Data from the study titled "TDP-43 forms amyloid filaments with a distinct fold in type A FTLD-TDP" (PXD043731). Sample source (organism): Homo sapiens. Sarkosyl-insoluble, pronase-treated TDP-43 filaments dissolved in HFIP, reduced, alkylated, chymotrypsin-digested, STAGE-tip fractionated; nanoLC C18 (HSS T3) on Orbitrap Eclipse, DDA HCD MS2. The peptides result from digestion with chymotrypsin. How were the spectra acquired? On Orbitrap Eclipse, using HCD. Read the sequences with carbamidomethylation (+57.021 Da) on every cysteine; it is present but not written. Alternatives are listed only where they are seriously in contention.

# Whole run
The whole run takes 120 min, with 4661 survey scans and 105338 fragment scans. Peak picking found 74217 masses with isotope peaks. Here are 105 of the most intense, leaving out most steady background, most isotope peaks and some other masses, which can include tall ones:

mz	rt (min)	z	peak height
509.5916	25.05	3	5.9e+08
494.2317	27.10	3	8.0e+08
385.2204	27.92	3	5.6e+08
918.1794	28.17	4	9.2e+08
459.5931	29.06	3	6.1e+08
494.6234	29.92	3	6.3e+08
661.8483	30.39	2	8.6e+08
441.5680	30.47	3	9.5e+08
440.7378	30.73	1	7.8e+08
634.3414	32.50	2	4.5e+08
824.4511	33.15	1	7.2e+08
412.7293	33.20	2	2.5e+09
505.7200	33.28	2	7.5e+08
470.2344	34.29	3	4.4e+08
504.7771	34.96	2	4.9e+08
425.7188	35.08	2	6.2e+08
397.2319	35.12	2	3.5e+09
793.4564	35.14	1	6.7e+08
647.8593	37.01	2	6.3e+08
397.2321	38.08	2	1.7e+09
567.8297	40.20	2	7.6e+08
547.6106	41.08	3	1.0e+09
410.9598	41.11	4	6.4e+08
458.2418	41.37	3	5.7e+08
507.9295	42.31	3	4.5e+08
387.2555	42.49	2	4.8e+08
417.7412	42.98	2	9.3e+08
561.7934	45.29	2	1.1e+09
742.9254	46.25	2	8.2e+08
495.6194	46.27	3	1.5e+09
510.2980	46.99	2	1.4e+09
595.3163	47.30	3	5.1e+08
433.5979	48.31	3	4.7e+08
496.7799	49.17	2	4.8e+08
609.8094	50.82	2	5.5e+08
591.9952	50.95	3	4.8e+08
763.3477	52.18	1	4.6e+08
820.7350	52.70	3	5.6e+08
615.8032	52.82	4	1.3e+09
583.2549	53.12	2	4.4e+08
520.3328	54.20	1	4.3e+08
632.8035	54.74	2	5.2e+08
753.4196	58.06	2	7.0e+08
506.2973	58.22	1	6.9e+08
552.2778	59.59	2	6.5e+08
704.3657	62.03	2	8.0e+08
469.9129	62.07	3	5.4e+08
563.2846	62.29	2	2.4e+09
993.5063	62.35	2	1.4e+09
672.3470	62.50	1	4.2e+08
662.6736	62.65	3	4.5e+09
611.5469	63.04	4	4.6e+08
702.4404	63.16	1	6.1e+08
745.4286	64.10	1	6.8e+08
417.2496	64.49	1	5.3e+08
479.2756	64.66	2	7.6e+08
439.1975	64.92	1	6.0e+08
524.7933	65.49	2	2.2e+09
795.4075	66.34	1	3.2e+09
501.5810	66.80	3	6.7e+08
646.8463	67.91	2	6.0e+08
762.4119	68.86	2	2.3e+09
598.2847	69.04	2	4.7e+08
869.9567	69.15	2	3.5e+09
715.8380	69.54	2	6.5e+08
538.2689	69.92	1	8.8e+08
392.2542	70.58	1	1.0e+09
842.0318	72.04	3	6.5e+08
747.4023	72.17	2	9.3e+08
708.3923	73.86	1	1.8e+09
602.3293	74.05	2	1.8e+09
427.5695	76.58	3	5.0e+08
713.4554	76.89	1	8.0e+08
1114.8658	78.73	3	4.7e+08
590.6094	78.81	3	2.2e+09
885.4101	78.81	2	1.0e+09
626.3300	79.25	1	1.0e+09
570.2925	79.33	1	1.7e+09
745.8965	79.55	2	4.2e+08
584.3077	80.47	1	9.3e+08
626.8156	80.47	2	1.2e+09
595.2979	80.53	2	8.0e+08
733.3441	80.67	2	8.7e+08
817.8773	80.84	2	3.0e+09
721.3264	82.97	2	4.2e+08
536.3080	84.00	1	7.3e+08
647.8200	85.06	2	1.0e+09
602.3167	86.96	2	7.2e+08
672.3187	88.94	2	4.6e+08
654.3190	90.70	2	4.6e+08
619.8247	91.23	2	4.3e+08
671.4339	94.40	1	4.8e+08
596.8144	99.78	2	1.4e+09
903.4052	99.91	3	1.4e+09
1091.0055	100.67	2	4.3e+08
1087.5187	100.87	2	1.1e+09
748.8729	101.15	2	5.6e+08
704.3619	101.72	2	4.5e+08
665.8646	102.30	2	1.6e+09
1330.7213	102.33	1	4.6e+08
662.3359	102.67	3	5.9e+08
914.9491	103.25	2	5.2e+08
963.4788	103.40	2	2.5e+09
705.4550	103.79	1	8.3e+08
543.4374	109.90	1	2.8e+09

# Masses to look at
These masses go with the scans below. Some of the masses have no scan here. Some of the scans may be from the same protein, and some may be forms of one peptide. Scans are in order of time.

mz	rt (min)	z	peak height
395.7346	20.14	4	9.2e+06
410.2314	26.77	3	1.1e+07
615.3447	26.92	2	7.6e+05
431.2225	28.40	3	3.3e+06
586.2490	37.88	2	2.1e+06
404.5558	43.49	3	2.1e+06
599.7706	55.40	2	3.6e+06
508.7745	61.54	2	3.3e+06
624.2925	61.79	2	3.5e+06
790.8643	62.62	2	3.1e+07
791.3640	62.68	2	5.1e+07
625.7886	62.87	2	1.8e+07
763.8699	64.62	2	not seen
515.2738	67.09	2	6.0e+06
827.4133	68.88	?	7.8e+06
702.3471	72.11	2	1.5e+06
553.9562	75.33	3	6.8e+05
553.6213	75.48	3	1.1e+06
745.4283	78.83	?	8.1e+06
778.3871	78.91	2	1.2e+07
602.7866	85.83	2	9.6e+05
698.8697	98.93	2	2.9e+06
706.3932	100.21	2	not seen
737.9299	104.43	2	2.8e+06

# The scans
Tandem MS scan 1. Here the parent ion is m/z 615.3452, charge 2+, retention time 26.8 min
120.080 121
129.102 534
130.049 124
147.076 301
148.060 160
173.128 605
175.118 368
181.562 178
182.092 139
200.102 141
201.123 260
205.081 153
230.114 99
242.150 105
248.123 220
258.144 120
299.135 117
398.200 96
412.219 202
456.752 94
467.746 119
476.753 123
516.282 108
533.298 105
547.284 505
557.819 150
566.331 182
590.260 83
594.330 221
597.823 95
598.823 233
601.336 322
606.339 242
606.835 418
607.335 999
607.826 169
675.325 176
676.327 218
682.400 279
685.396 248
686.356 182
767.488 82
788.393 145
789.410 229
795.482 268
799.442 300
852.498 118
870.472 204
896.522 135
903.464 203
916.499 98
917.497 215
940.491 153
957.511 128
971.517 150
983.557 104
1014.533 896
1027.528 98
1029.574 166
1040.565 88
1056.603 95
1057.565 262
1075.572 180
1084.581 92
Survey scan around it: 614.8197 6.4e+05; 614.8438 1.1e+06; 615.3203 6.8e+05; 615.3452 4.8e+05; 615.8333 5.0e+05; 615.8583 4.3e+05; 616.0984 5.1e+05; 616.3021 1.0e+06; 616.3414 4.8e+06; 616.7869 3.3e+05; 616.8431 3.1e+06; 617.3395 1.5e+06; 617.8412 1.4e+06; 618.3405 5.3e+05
Fragment matches:
y_5: 675.325
y_6: 788.393
y_7: 916.499
y_8: 1029.574
b_2: 200.102
b_2-H2O: 182.092
p-NH3^2: 606.339
imm(F): 120.080
p-NH3^2 13C: 606.835
y_5 13C: 676.327
y_7 13C: 917.497
Best match: QAIKIHRDTF picked at isotope +1
Confidence: 0.75
Also possible: another sequence or form (confidence 0.25)
From: WASH complex subunit 4 (WASHC4, Q2M389), if the peptide is right

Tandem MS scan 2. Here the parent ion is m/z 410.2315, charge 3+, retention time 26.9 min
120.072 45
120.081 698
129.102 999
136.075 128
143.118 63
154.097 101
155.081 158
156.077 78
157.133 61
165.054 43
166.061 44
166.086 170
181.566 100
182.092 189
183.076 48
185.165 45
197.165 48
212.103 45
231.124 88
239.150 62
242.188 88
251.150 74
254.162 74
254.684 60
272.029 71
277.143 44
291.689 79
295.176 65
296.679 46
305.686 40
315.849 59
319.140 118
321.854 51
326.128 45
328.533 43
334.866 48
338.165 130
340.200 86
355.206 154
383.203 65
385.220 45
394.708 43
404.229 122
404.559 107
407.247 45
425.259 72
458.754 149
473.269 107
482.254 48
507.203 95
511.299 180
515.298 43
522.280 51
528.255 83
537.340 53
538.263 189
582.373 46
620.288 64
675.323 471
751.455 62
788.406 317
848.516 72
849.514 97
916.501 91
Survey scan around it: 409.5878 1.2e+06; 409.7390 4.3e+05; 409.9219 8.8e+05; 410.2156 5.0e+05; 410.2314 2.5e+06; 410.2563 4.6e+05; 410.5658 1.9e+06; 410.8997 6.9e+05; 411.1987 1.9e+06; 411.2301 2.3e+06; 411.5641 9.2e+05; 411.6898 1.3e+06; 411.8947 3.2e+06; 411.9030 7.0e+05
Fragment matches:
y_1: 166.086
y_4: 538.263
y_5: 675.323
y_5^2: 338.165
y_6: 788.406
y_6^2: 394.708
y_7: 916.501
y_7^2: 458.754
y_8^2: 515.298
b_2-H2O: 182.092
b_2-NH3: 183.076
b_3-H2O: 295.176
b_5-NH3: 537.340
b_8-NH3^2: 473.269
p-H2O^3: 404.229
p-NH3^3: 404.559
int. IK: 242.188
int. IH: 251.150
int. IHRD: 522.280
imm(F): 120.081
Best match: QAIKIHRDTF
Confidence: 0.99
Also possible: none found
From: WASH complex subunit 4 (WASHC4, Q2M389)

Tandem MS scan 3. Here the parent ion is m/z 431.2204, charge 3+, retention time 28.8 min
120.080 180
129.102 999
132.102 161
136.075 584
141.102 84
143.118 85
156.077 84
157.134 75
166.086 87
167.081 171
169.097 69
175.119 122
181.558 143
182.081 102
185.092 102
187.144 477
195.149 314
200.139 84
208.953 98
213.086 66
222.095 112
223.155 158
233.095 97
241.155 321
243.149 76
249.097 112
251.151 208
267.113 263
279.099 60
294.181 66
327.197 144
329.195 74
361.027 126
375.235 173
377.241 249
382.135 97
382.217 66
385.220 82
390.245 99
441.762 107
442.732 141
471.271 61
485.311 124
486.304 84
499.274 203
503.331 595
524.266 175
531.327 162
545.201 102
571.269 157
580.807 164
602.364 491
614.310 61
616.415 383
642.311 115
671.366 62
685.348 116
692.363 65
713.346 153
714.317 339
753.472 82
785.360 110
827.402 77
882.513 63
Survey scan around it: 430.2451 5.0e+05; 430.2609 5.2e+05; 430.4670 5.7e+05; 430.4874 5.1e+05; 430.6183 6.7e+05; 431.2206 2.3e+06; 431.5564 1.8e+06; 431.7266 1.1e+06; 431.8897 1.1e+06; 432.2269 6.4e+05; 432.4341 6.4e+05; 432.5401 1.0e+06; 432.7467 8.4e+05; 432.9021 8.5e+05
Fragment matches:
y_1: 132.102
y_3: 375.235
y_4: 503.331
y_5: 616.415
y_6: 753.472
y_6^2: 377.241
y_7: 882.513
y_7^2: 441.762
y_8^2: 499.274
y_9^2: 580.807
y_4-NH3: 486.304
a_2: 267.113
int. DEH: 382.135
int. YDEH: 545.201
imm(Y): 136.075
Best match: MYDEHIKSRL
Confidence: 0.99
Also possible: none found
From: WASH complex subunit 4 (WASHC4, Q2M389)

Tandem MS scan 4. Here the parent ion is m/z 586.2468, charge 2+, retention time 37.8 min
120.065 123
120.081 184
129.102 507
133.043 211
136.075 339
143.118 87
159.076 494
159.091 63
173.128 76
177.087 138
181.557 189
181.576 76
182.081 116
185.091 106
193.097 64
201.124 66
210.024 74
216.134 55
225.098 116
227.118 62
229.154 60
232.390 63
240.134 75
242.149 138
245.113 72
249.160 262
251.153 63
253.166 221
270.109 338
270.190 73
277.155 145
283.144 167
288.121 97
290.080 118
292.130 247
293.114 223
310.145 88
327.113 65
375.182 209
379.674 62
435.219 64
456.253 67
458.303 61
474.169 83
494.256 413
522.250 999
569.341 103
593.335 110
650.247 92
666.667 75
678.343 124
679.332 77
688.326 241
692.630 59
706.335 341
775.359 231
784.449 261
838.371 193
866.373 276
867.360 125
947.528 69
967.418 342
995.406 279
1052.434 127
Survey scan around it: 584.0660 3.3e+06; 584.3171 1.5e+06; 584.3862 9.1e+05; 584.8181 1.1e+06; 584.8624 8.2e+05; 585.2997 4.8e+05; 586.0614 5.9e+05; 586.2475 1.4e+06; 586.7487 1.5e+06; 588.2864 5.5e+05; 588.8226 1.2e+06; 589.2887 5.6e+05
Fragment matches:
y_1: 120.065
y_2: 177.087
y_6: 650.247
b_3: 375.182
b_4: 522.250
b_6: 706.335
b_7: 866.373
b_8: 995.406
b_9: 1052.434
y_2-H2O: 159.076
y_3-H2O: 288.121
b_2-NH3: 227.118
b_6-H2O: 688.326
a_4: 494.256
a_6: 678.343
a_7: 838.371
a_8: 967.418
int. PSCE: 474.169
imm(F): 120.081
imm(C(cam)): 133.043
Best match: RSMFPSCEGT
Confidence: 0.99
Also possible: none found
From: Cannabinoid receptor 1 (CNR1, P21554)

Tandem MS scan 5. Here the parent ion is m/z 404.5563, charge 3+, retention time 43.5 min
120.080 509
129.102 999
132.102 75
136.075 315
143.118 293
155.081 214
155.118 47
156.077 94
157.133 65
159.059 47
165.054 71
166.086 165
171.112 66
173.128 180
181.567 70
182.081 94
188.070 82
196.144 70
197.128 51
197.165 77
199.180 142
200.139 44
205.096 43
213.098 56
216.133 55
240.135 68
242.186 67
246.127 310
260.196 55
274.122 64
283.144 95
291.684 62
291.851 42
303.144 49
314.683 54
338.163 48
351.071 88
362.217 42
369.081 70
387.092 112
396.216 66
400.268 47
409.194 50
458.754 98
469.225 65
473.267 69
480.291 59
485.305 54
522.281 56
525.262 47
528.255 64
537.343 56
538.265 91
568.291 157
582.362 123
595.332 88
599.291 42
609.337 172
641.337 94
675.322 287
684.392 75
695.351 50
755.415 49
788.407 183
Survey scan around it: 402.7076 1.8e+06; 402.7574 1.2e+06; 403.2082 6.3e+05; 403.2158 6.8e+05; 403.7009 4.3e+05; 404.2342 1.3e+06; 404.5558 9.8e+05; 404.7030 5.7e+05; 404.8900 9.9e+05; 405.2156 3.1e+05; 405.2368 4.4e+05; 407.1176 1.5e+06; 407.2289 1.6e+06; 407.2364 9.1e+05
Against scan 2, the neutral mass is about 17.03 Da lighter. Recurring here: that scan's y_1, y_4, y_5, y_5^2, y_6 and y_7^2.
Fragment matches:
y_1: 166.086
y_4: 538.265
y_5: 675.322
y_5^2: 338.163
y_6: 788.407
y_7^2: 458.754
b_5: 537.343
b_8^2: 473.267
a_2: 155.081
int. HRD: 409.194
int. IHRD: 522.281
imm(F): 120.080
Best match: [-17.0265]-QAIKIHRDTF
Confidence: 0.99
Also possible: none found
From: WASH complex subunit 4 (WASHC4, Q2M389)

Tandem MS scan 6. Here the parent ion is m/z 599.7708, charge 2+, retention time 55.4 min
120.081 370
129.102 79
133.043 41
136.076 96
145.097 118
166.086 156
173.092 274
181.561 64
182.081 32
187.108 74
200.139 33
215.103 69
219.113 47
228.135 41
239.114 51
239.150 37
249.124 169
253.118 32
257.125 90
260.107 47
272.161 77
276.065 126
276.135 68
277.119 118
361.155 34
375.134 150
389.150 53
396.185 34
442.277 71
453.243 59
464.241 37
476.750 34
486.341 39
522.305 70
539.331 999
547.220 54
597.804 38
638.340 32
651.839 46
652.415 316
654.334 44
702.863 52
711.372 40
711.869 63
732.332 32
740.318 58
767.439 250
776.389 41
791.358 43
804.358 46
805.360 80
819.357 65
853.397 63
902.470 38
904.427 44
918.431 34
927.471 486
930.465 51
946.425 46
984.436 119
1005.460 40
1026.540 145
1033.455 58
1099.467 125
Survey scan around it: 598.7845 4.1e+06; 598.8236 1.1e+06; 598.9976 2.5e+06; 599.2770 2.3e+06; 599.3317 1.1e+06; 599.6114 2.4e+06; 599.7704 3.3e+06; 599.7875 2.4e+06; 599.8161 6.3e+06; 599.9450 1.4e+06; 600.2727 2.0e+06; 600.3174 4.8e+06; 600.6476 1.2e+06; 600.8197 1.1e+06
Fragment matches:
y_1: 166.086
y_2: 253.118
y_6: 740.318
y_7: 853.397
y_8: 984.436
y_9: 1099.467
b_2: 215.103
b_8: 946.425
b_9: 1033.455
a_2: 187.108
a_8: 918.431
a_9: 1005.460
imm(F): 120.081
imm(C(cam)): 133.043
Best match: VDMLRNCGSF
Confidence: 0.99
Also possible: none found
From: ATP-citrate synthase (ACLY, P53396)

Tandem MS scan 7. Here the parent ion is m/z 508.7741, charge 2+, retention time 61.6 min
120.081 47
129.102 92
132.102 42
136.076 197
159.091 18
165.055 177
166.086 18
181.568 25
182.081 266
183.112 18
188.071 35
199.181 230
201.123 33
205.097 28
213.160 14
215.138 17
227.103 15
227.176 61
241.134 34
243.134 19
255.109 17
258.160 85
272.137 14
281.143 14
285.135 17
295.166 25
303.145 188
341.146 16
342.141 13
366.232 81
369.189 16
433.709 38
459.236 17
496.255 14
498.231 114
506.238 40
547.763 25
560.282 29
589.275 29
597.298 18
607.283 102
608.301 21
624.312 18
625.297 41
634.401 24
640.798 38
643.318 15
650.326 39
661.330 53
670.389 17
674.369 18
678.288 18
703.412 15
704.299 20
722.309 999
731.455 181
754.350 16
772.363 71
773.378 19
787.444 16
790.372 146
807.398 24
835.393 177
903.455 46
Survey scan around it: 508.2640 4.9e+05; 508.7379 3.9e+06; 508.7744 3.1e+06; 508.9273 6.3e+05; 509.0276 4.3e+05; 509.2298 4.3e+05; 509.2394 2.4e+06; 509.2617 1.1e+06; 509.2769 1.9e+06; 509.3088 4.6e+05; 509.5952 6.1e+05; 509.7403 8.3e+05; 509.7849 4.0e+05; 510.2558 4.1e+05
Fragment matches:
y_1: 166.086
y_2: 303.145
y_4: 459.236
y_5: 560.282
y_6: 661.330
y_7: 790.372
y_8: 903.455
b_2: 227.176
y_2-H2O: 285.135
y_6-H2O: 643.318
y_7-H2O: 772.363
a_2: 199.181
imm(F): 120.081
Best match: IIETTGVHF
Confidence: 0.99
Also possible: none found
From: WASH complex subunit 4 (WASHC4, Q2M389)

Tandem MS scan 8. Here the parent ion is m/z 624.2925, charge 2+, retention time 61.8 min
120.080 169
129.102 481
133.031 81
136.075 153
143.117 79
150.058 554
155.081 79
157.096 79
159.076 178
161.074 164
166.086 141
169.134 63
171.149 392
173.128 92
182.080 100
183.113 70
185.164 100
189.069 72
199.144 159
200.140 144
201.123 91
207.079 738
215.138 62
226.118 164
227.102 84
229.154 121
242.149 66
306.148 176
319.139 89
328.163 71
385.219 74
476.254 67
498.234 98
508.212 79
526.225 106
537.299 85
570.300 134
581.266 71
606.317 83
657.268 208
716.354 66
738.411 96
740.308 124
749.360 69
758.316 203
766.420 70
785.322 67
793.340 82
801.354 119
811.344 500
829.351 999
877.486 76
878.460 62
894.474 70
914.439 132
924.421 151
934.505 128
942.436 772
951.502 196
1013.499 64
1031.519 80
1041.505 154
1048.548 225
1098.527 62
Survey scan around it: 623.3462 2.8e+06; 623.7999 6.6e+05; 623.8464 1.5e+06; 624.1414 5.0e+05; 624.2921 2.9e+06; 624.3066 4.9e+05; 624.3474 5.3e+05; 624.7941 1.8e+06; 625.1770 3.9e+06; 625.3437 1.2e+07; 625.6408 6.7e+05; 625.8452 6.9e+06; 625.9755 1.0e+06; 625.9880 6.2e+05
Fragment matches:
y_1: 150.058
y_2: 207.079
y_3: 306.148
b_2: 159.076
b_5: 526.225
b_6: 657.268
b_7: 758.316
b_8: 829.351
b_9: 942.436
b_10: 1041.505
b_11: 1098.527
y_2-H2O: 189.069
b_5-H2O: 508.212
b_7-H2O: 740.308
b_8-H2O: 811.344
b_9-H2O: 924.421
a_5: 498.234
a_8: 801.354
a_9: 914.439
int. VG-CO: 129.102
int. VG: 157.096
Best match: GTETHMTAIVGM
Confidence: 0.99
Also possible: none found
From: ATP-citrate synthase (ACLY, P53396)

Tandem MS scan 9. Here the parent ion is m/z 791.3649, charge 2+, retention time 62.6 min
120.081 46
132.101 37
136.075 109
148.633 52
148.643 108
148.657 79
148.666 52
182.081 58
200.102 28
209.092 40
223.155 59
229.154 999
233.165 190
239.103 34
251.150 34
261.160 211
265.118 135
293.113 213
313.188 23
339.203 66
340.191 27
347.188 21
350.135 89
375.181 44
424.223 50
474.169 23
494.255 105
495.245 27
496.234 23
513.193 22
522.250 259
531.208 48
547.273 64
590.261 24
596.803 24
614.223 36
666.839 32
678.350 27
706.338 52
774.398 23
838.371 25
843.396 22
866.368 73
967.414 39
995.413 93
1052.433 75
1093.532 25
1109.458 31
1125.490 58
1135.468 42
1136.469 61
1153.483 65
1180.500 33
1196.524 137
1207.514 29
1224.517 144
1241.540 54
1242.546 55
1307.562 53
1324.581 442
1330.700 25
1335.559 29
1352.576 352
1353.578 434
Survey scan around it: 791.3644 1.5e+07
Fragment matches:
y_1: 132.101
y_2: 229.154
b_3: 375.181
b_4: 522.250
b_6: 706.338
b_7: 866.368
b_8: 995.413
b_9: 1052.433
b_10: 1153.483
b_11: 1224.517
b_12: 1352.576
y_3-H2O: 339.203
y_3-NH3: 340.191
b_10-H2O: 1135.468
b_12-NH3: 1335.559
a_3: 347.188
a_4: 494.255
a_7: 838.371
a_8: 967.414
a_10: 1125.490
a_11: 1196.524
a_12: 1324.581
int. AQ: 200.102
int. PSCE: 474.169
imm(F): 120.081
b_10-H2O 13C: 1136.469
b_12 13C: 1353.578
Best match: RSMFPSCEGTAQPL picked at isotope +1
Confidence: 0.99
Also possible: none found
From: Cannabinoid receptor 1 (CNR1, P21554)

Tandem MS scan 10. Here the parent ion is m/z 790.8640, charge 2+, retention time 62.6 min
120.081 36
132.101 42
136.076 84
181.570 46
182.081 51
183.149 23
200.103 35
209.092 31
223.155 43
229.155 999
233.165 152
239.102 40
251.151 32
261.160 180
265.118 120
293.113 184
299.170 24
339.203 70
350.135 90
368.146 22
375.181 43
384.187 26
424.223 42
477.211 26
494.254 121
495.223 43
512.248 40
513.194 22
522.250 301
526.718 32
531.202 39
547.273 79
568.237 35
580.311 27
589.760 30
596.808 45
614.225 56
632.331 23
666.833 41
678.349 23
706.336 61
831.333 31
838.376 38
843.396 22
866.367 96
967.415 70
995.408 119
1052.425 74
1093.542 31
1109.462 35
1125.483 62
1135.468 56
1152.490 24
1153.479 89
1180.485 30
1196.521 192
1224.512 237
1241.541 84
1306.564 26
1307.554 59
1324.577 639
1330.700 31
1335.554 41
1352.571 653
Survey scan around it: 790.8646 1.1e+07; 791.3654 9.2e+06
Against scan 4, this peptide measures about 409.23 Da heavier. Recurring here: that scan's b_3, b_4, b_6, b_7, b_8 and b_9.
Fragment matches:
y_1: 132.101
y_2: 229.155
b_3: 375.181
b_4: 522.250
b_6: 706.336
b_7: 866.367
b_8: 995.408
b_9: 1052.425
b_9^2: 526.718
b_10: 1153.479
b_11: 1224.512
b_12: 1352.571
y_3-H2O: 339.203
b_10-H2O: 1135.468
b_10-H2O^2: 568.237
b_12-NH3: 1335.554
a_4: 494.254
a_7: 838.376
a_8: 967.415
a_10: 1125.483
a_11: 1196.521
a_12: 1324.577
int. AQ: 200.103
imm(F): 120.081
Best match: RSMFPSCEGTAQPL
Confidence: 0.99
Also possible: none found
From: Cannabinoid receptor 1 (CNR1, P21554)

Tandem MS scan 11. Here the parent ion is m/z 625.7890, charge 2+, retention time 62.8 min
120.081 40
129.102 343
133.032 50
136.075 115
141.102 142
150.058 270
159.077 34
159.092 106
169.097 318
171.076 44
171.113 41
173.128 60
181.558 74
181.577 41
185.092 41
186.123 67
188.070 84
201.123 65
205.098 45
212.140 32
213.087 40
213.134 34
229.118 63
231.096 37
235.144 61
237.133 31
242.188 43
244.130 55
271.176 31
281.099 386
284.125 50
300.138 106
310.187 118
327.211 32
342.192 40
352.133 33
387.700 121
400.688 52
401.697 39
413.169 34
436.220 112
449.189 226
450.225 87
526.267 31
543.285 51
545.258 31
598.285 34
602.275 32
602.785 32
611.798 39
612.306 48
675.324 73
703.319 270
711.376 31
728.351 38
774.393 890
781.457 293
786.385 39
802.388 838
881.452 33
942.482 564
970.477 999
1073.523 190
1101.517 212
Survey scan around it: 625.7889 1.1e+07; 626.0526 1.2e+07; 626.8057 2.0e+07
Fragment matches:
y_1: 150.058
y_2: 281.099
y_3: 352.133
y_4: 449.189
b_2: 159.077
b_5: 543.285
b_6: 703.319
b_7: 802.388
b_7^2: 401.697
b_8^2: 450.225
b_9: 970.477
b_10: 1101.517
b_5-NH3: 526.267
a_6: 675.324
a_7: 774.393
a_9: 942.482
a_10: 1073.523
int. PA-CO: 141.102
int. PA: 169.097
int. PAM: 300.138
Best match: SALRDCVPAMM
Confidence: 0.99
Also possible: none found
From: WASH complex subunit 4 (WASHC4, Q2M389)

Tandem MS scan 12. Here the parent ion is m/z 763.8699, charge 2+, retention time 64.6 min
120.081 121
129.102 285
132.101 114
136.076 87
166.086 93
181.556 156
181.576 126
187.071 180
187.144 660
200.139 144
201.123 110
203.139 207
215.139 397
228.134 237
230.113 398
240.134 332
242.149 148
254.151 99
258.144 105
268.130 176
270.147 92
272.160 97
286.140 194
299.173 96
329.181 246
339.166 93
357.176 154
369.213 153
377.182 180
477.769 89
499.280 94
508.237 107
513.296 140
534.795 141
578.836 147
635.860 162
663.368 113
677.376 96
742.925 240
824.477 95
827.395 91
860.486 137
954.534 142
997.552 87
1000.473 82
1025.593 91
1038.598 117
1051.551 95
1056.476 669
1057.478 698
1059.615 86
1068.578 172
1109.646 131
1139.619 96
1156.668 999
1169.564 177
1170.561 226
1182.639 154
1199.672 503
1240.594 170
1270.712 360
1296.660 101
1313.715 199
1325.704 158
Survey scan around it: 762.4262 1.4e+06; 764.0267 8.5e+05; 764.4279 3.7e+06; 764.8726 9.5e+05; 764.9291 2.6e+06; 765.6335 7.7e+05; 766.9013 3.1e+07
Fragment matches:
y_1: 166.086
y_5: 508.237
y_7: 827.395
y_10: 1056.476
y_11: 1169.564
y_12: 1240.594
b_2: 187.071
b_3: 286.140
b_4: 357.176
b_3-H2O: 268.130
b_4-H2O: 339.166
b_10-H2O: 1000.473
a_3: 258.144
a_4: 329.181
imm(F): 120.081
imm(Y): 136.076
y_10 13C: 1057.478
y_11 13C: 1170.561
Best match: EGVAIGGDRYPGSTF picked at isotope +1
Confidence: 0.99
Also possible: none found
From: ATP-citrate synthase (ACLY, P53396)

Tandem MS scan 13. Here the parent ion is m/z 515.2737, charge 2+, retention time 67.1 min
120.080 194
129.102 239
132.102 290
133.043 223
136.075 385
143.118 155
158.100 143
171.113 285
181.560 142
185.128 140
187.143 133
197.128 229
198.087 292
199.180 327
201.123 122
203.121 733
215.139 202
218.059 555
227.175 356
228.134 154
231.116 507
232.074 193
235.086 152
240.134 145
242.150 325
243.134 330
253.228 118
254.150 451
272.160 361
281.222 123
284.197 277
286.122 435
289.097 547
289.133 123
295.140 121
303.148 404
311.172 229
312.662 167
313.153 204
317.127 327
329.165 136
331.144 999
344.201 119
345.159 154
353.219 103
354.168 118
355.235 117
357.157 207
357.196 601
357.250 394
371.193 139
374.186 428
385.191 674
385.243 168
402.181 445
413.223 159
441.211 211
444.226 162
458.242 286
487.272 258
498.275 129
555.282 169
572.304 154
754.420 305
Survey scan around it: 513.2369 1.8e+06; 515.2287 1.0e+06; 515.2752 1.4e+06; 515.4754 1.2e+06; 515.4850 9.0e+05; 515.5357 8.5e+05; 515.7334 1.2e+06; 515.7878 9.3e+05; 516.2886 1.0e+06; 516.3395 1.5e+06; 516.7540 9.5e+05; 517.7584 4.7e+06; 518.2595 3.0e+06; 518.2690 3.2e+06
Fragment matches:
y_1: 132.102
y_5: 572.304
b_2: 231.116
b_3: 344.201
b_4: 458.242
y_2-H2O: 242.150
y_2-NH3: 243.134
y_3-NH3: 371.193
y_5-NH3: 555.282
b_4-NH3: 441.211
a_2: 203.121
Best match: MVLNPSQQL
Confidence: 0.70
Also possible: another sequence or form (confidence 0.30)
From: Cannabinoid receptor 1 (CNR1, P21554), if the peptide is right

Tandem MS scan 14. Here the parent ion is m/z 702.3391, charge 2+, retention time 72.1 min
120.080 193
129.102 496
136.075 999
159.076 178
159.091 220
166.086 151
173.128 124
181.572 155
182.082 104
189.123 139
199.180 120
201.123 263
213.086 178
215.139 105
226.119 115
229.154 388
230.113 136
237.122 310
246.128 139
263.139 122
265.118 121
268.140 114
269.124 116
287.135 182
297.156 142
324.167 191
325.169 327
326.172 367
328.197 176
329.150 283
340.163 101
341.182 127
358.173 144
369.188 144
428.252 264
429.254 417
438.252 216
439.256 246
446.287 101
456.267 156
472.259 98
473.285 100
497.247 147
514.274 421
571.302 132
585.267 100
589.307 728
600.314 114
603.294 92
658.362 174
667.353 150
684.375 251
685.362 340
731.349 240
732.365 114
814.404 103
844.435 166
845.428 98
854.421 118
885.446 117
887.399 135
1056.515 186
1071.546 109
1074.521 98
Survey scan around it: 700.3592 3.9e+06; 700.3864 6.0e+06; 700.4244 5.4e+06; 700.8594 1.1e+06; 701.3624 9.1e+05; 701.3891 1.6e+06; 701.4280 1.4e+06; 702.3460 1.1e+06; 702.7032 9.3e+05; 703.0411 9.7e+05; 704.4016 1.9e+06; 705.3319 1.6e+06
Fragment matches:
y_1: 166.086
y_2: 329.150
b_2: 159.076
b_3: 287.135
b_5: 472.259
b_6: 600.314
b_7: 731.349
b_8: 844.435
b_10: 1074.521
b_3-H2O: 269.124
b_10-H2O: 1056.515
imm(F): 120.080
imm(Y): 136.075
Best match: SAQGKQMIETYF picked at isotope +1
Confidence: 0.99
Also possible: none found
From: NMDA receptor synaptonuclear signaling and neuronal migration factor (NSMF, Q6X4W1)

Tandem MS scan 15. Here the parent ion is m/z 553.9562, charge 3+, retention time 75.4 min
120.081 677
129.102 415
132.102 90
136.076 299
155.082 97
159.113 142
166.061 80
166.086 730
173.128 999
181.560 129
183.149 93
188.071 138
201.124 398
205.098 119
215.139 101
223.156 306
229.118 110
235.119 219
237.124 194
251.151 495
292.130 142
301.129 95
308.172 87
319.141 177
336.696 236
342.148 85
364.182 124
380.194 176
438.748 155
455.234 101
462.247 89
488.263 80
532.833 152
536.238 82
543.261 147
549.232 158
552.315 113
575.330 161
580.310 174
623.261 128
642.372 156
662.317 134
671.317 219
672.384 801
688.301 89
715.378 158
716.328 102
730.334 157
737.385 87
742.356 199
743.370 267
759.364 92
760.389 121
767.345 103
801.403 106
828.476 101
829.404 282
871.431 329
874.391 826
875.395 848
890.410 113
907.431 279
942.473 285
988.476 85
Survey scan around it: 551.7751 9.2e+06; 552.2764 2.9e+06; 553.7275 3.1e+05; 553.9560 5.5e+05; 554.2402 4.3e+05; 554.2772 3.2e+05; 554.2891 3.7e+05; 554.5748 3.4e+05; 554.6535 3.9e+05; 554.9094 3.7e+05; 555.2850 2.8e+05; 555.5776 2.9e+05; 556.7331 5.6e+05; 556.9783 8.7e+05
Fragment matches:
y_1: 205.098
y_3: 462.247
y_4: 575.330
y_5: 672.384
y_5^2: 336.696
b_7: 759.364
b_8: 874.391
a_2: 159.113
b_8 13C: 875.395
Best match: SVDRVSDDIPIRTW picked at isotope +1
Confidence: 0.90
Also possible: none found
From: NMDA receptor synaptonuclear signaling and neuronal migration factor (NSMF, Q6X4W1)

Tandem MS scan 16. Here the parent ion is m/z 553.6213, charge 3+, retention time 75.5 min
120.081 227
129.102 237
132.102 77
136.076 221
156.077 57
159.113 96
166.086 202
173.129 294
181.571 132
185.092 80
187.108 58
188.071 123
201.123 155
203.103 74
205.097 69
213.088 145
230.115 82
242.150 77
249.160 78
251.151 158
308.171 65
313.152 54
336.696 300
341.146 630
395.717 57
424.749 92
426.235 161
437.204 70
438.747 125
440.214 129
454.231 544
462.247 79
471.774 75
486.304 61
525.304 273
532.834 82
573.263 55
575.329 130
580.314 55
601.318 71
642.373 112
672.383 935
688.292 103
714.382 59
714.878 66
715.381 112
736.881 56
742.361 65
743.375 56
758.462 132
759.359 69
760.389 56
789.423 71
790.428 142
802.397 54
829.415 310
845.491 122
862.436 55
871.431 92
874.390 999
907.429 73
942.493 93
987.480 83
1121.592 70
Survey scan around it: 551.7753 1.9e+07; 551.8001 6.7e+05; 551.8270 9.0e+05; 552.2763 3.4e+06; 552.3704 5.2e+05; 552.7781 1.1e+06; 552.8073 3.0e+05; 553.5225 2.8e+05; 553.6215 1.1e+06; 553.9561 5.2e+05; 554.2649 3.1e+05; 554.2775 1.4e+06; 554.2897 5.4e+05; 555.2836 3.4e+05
Fragment matches:
y_1: 205.097
y_3: 462.247
y_4: 575.329
y_5: 672.383
y_5^2: 336.696
y_10^2: 601.318
y_12^2: 736.881
b_2: 187.108
b_7: 759.359
b_8: 874.390
b_9: 987.480
a_2: 159.113
Best match: SVDRVSDDIPIRTW
Confidence: 0.99
Also possible: none found
From: NMDA receptor synaptonuclear signaling and neuronal migration factor (NSMF, Q6X4W1)

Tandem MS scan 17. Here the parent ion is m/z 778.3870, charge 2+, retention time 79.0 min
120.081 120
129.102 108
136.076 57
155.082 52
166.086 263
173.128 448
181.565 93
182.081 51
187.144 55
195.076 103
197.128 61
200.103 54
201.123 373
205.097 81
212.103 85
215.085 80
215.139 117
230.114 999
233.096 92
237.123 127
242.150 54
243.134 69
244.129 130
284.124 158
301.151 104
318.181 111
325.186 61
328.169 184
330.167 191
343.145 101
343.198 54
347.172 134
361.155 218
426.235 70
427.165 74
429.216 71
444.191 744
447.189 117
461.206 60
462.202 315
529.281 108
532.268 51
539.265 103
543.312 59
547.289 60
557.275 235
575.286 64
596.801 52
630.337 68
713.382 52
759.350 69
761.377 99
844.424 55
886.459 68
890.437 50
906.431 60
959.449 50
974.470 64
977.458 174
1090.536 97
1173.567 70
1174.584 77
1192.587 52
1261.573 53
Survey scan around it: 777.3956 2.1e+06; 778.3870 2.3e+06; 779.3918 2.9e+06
Fragment matches:
y_1: 166.086
y_2: 237.123
b_2: 201.123
b_3: 330.167
b_4: 461.206
b_8: 906.431
b_9: 977.458
b_10: 1090.536
y_3-H2O: 347.172
y_7-H2O: 761.377
b_9-H2O: 959.449
a_2: 173.128
int. TQA: 301.151
int. LTQ-H2O: 325.186
int. LTQ: 343.198
imm(F): 120.081
Best match: SLEMSKTEALTQAF
Confidence: 0.99
Also possible: none found
From: RuvB-like 2 (RUVBL2, Q9Y230)

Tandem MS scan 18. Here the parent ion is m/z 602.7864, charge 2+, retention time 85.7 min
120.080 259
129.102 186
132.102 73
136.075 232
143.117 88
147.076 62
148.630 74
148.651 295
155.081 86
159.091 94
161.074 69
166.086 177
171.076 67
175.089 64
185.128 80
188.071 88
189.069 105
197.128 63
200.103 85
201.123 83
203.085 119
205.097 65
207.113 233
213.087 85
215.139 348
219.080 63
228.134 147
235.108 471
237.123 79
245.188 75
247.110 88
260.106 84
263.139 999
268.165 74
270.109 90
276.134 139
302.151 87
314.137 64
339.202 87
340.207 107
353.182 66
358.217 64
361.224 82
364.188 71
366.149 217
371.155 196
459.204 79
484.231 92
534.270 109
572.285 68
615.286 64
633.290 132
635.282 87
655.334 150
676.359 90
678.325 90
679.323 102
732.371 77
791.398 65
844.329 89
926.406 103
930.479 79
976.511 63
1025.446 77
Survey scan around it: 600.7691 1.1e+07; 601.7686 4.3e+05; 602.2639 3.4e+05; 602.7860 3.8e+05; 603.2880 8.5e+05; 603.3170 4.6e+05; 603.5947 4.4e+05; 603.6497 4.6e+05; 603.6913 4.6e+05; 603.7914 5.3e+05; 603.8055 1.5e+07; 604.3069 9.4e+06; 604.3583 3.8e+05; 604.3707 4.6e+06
Fragment matches:
y_1: 166.086
y_2: 263.139
y_3: 364.188
y_6: 633.290
b_2: 189.069
b_3: 260.106
b_5: 459.204
b_6: 572.285
a_2: 161.074
int. LGP: 268.165
int. GPD: 270.109
int. PDT: 314.137
int. ALGP: 339.202
int. GPDT: 371.155
imm(F): 120.080
Best match: GMAQALGPDTPF
Confidence: 0.99
Also possible: none found
From: RuvB-like 2 (RUVBL2, Q9Y230)

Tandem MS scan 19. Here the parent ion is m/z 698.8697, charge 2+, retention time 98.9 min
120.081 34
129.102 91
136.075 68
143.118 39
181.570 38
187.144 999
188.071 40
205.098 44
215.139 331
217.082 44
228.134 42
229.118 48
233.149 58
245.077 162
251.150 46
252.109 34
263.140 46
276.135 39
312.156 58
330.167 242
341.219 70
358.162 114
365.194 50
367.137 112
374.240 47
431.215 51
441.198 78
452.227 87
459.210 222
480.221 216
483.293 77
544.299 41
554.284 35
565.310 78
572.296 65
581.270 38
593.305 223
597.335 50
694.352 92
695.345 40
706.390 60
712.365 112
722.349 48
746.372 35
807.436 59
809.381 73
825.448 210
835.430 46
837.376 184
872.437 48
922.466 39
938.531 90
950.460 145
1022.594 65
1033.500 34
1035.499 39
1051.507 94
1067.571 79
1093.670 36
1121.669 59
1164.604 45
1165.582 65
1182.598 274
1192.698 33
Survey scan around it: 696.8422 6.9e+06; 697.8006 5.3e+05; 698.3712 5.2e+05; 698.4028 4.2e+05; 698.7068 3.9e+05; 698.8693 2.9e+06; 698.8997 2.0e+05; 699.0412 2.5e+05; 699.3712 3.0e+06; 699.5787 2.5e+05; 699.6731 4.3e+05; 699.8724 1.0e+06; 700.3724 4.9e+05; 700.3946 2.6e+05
Fragment matches:
y_2: 233.149
y_4: 483.293
y_5: 597.335
y_6: 712.365
y_7: 825.448
y_8: 938.531
y_9: 1067.571
y_10: 1182.598
b_2: 215.139
b_3: 330.167
b_4: 459.210
b_5: 572.296
b_9: 1051.507
b_10: 1164.604
y_6-H2O: 694.352
y_7-H2O: 807.436
y_10-NH3: 1165.582
b_3-H2O: 312.156
b_4-H2O: 441.198
b_5-H2O: 554.284
b_9-H2O: 1033.500
a_2: 187.144
a_4: 431.215
a_5: 544.299
int. DE-CO: 217.082
int. LD: 229.118
int. DE: 245.077
int. HI: 251.150
int. NH: 252.109
int. LDE: 358.162
int. NHI: 365.194
int. DNH: 367.137
int. IDNH: 480.221
Best match: TLDEIIDNHITL
Confidence: 0.99
Also possible: none found
From: WASH complex subunit 4 (WASHC4, Q2M389)

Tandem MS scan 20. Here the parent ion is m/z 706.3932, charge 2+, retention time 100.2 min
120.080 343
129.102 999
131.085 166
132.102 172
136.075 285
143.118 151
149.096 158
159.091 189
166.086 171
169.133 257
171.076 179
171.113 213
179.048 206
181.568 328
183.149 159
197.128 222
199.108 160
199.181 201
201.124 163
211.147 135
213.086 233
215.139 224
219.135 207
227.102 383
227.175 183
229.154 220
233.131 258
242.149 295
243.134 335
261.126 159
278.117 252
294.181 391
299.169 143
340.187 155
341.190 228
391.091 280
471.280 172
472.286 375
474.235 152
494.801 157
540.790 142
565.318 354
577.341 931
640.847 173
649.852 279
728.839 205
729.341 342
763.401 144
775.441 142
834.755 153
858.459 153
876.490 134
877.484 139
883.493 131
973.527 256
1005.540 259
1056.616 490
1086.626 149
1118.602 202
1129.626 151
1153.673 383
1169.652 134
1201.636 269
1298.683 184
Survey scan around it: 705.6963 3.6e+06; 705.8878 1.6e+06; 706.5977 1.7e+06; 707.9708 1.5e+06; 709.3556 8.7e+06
Fragment matches:
y_1: 166.086
y_2: 294.181
y_7: 883.493
y_10: 1169.652
y_11: 1298.683
y_11^2: 649.852
b_2: 243.134
b_8: 858.459
b_10: 1118.602
y_11-H2O^2: 640.847
a_2: 215.139
imm(F): 120.080
Best match: LETGKITDFIKF
Confidence: 0.85
Also possible: another sequence or form (confidence 0.15)

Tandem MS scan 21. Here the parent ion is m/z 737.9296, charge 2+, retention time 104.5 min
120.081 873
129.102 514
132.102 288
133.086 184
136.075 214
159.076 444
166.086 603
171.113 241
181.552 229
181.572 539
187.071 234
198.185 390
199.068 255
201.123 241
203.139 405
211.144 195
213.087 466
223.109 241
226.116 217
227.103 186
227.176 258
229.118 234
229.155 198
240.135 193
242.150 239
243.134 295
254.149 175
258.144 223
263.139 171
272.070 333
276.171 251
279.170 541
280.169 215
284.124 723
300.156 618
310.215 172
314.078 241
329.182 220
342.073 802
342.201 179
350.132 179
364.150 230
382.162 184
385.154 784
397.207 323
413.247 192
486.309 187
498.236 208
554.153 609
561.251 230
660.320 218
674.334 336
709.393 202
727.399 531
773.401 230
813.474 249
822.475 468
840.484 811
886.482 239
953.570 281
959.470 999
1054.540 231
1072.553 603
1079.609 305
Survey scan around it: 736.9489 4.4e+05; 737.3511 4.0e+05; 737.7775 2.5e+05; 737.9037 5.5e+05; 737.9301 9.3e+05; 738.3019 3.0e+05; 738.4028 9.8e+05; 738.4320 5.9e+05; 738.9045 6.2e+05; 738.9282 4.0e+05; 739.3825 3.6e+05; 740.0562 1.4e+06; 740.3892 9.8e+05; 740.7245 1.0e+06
Fragment matches:
y_1: 166.086
y_2: 279.170
b_2: 171.113
b_3: 258.144
b_8: 727.399
b_9: 840.484
b_10: 953.570
b_3-H2O: 240.135
b_8-H2O: 709.393
b_9-H2O: 822.475
b_12-H2O: 1079.609
int. AVA: 242.150
int. ADL: 300.156
int. GSLA: 329.182
int. DLL: 342.201
imm(F): 120.081
Best match: IGSLAVADLLGSVIF
Confidence: 0.98
Also possible: none found
From: Cannabinoid receptor 1 (CNR1, P21554)

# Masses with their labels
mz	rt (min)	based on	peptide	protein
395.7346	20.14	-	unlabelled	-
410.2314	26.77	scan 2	QAIKIHRDTF	WASHC4
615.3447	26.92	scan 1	QAIKIHRDTF picked at isotope +1 (uncertain)	WASHC4, if the peptide is right
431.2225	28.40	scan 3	MYDEHIKSRL	WASHC4
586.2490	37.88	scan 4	RSMFPSCEGT	CNR1
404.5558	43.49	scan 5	[-17.0265]-QAIKIHRDTF	WASHC4
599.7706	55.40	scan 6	VDMLRNCGSF	ACLY
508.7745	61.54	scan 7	IIETTGVHF	WASHC4
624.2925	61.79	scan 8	GTETHMTAIVGM	ACLY
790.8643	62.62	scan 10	RSMFPSCEGTAQPL	CNR1
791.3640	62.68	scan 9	RSMFPSCEGTAQPL picked at isotope +1	CNR1
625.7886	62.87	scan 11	SALRDCVPAMM	WASHC4
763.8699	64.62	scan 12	EGVAIGGDRYPGSTF picked at isotope +1	ACLY
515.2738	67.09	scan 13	MVLNPSQQL (uncertain)	CNR1, if the peptide is right
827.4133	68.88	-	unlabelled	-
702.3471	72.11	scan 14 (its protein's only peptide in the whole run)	SAQGKQMIETYF picked at isotope +1	NSMF (rests on one peptide)
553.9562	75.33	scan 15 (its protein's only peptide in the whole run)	SVDRVSDDIPIRTW picked at isotope +1	NSMF (rests on one peptide)
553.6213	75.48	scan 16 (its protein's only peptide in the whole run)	SVDRVSDDIPIRTW	NSMF (rests on one peptide)
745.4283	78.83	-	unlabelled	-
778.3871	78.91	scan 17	SLEMSKTEALTQAF	RUVBL2
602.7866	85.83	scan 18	GMAQALGPDTPF	RUVBL2
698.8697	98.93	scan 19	TLDEIIDNHITL	WASHC4
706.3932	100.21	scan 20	LETGKITDFIKF	-
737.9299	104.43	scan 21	IGSLAVADLLGSVIF	CNR1

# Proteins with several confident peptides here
- Scans 2, 3, 5, 7, 11 and 19: 5 peptides of WASH complex subunit 4 (WASHC4, Q2M389). These scans cover residues 178-186, 202-213, 381-390, 635-645 and 857-866 of its 1173 residues. Scan 1 may belong here too.
- Scans 4, 9, 10 and 21: 3 peptides of Cannabinoid receptor 1 (CNR1, P21554). These scans cover residues 156-170 and 409-422 of its 472 residues. Scan 13 may belong here too.
- Scans 6, 8 and 12: 3 peptides of ATP-citrate synthase (ACLY, P53396). These scans cover residues 406-417, 683-697 and 1034-1043 of its 1101 residues.
- Scans 14, 15 and 16: 2 peptides of NMDA receptor synaptonuclear signaling and neuronal migration factor (NSMF, Q6X4W1). These scans cover residues 204-217 and 496-507 of its 530 residues.
- Scans 17 and 18: 2 peptides of RuvB-like 2 (RUVBL2, Q9Y230). These scans cover residues 89-100 and 110-123 of its 463 residues.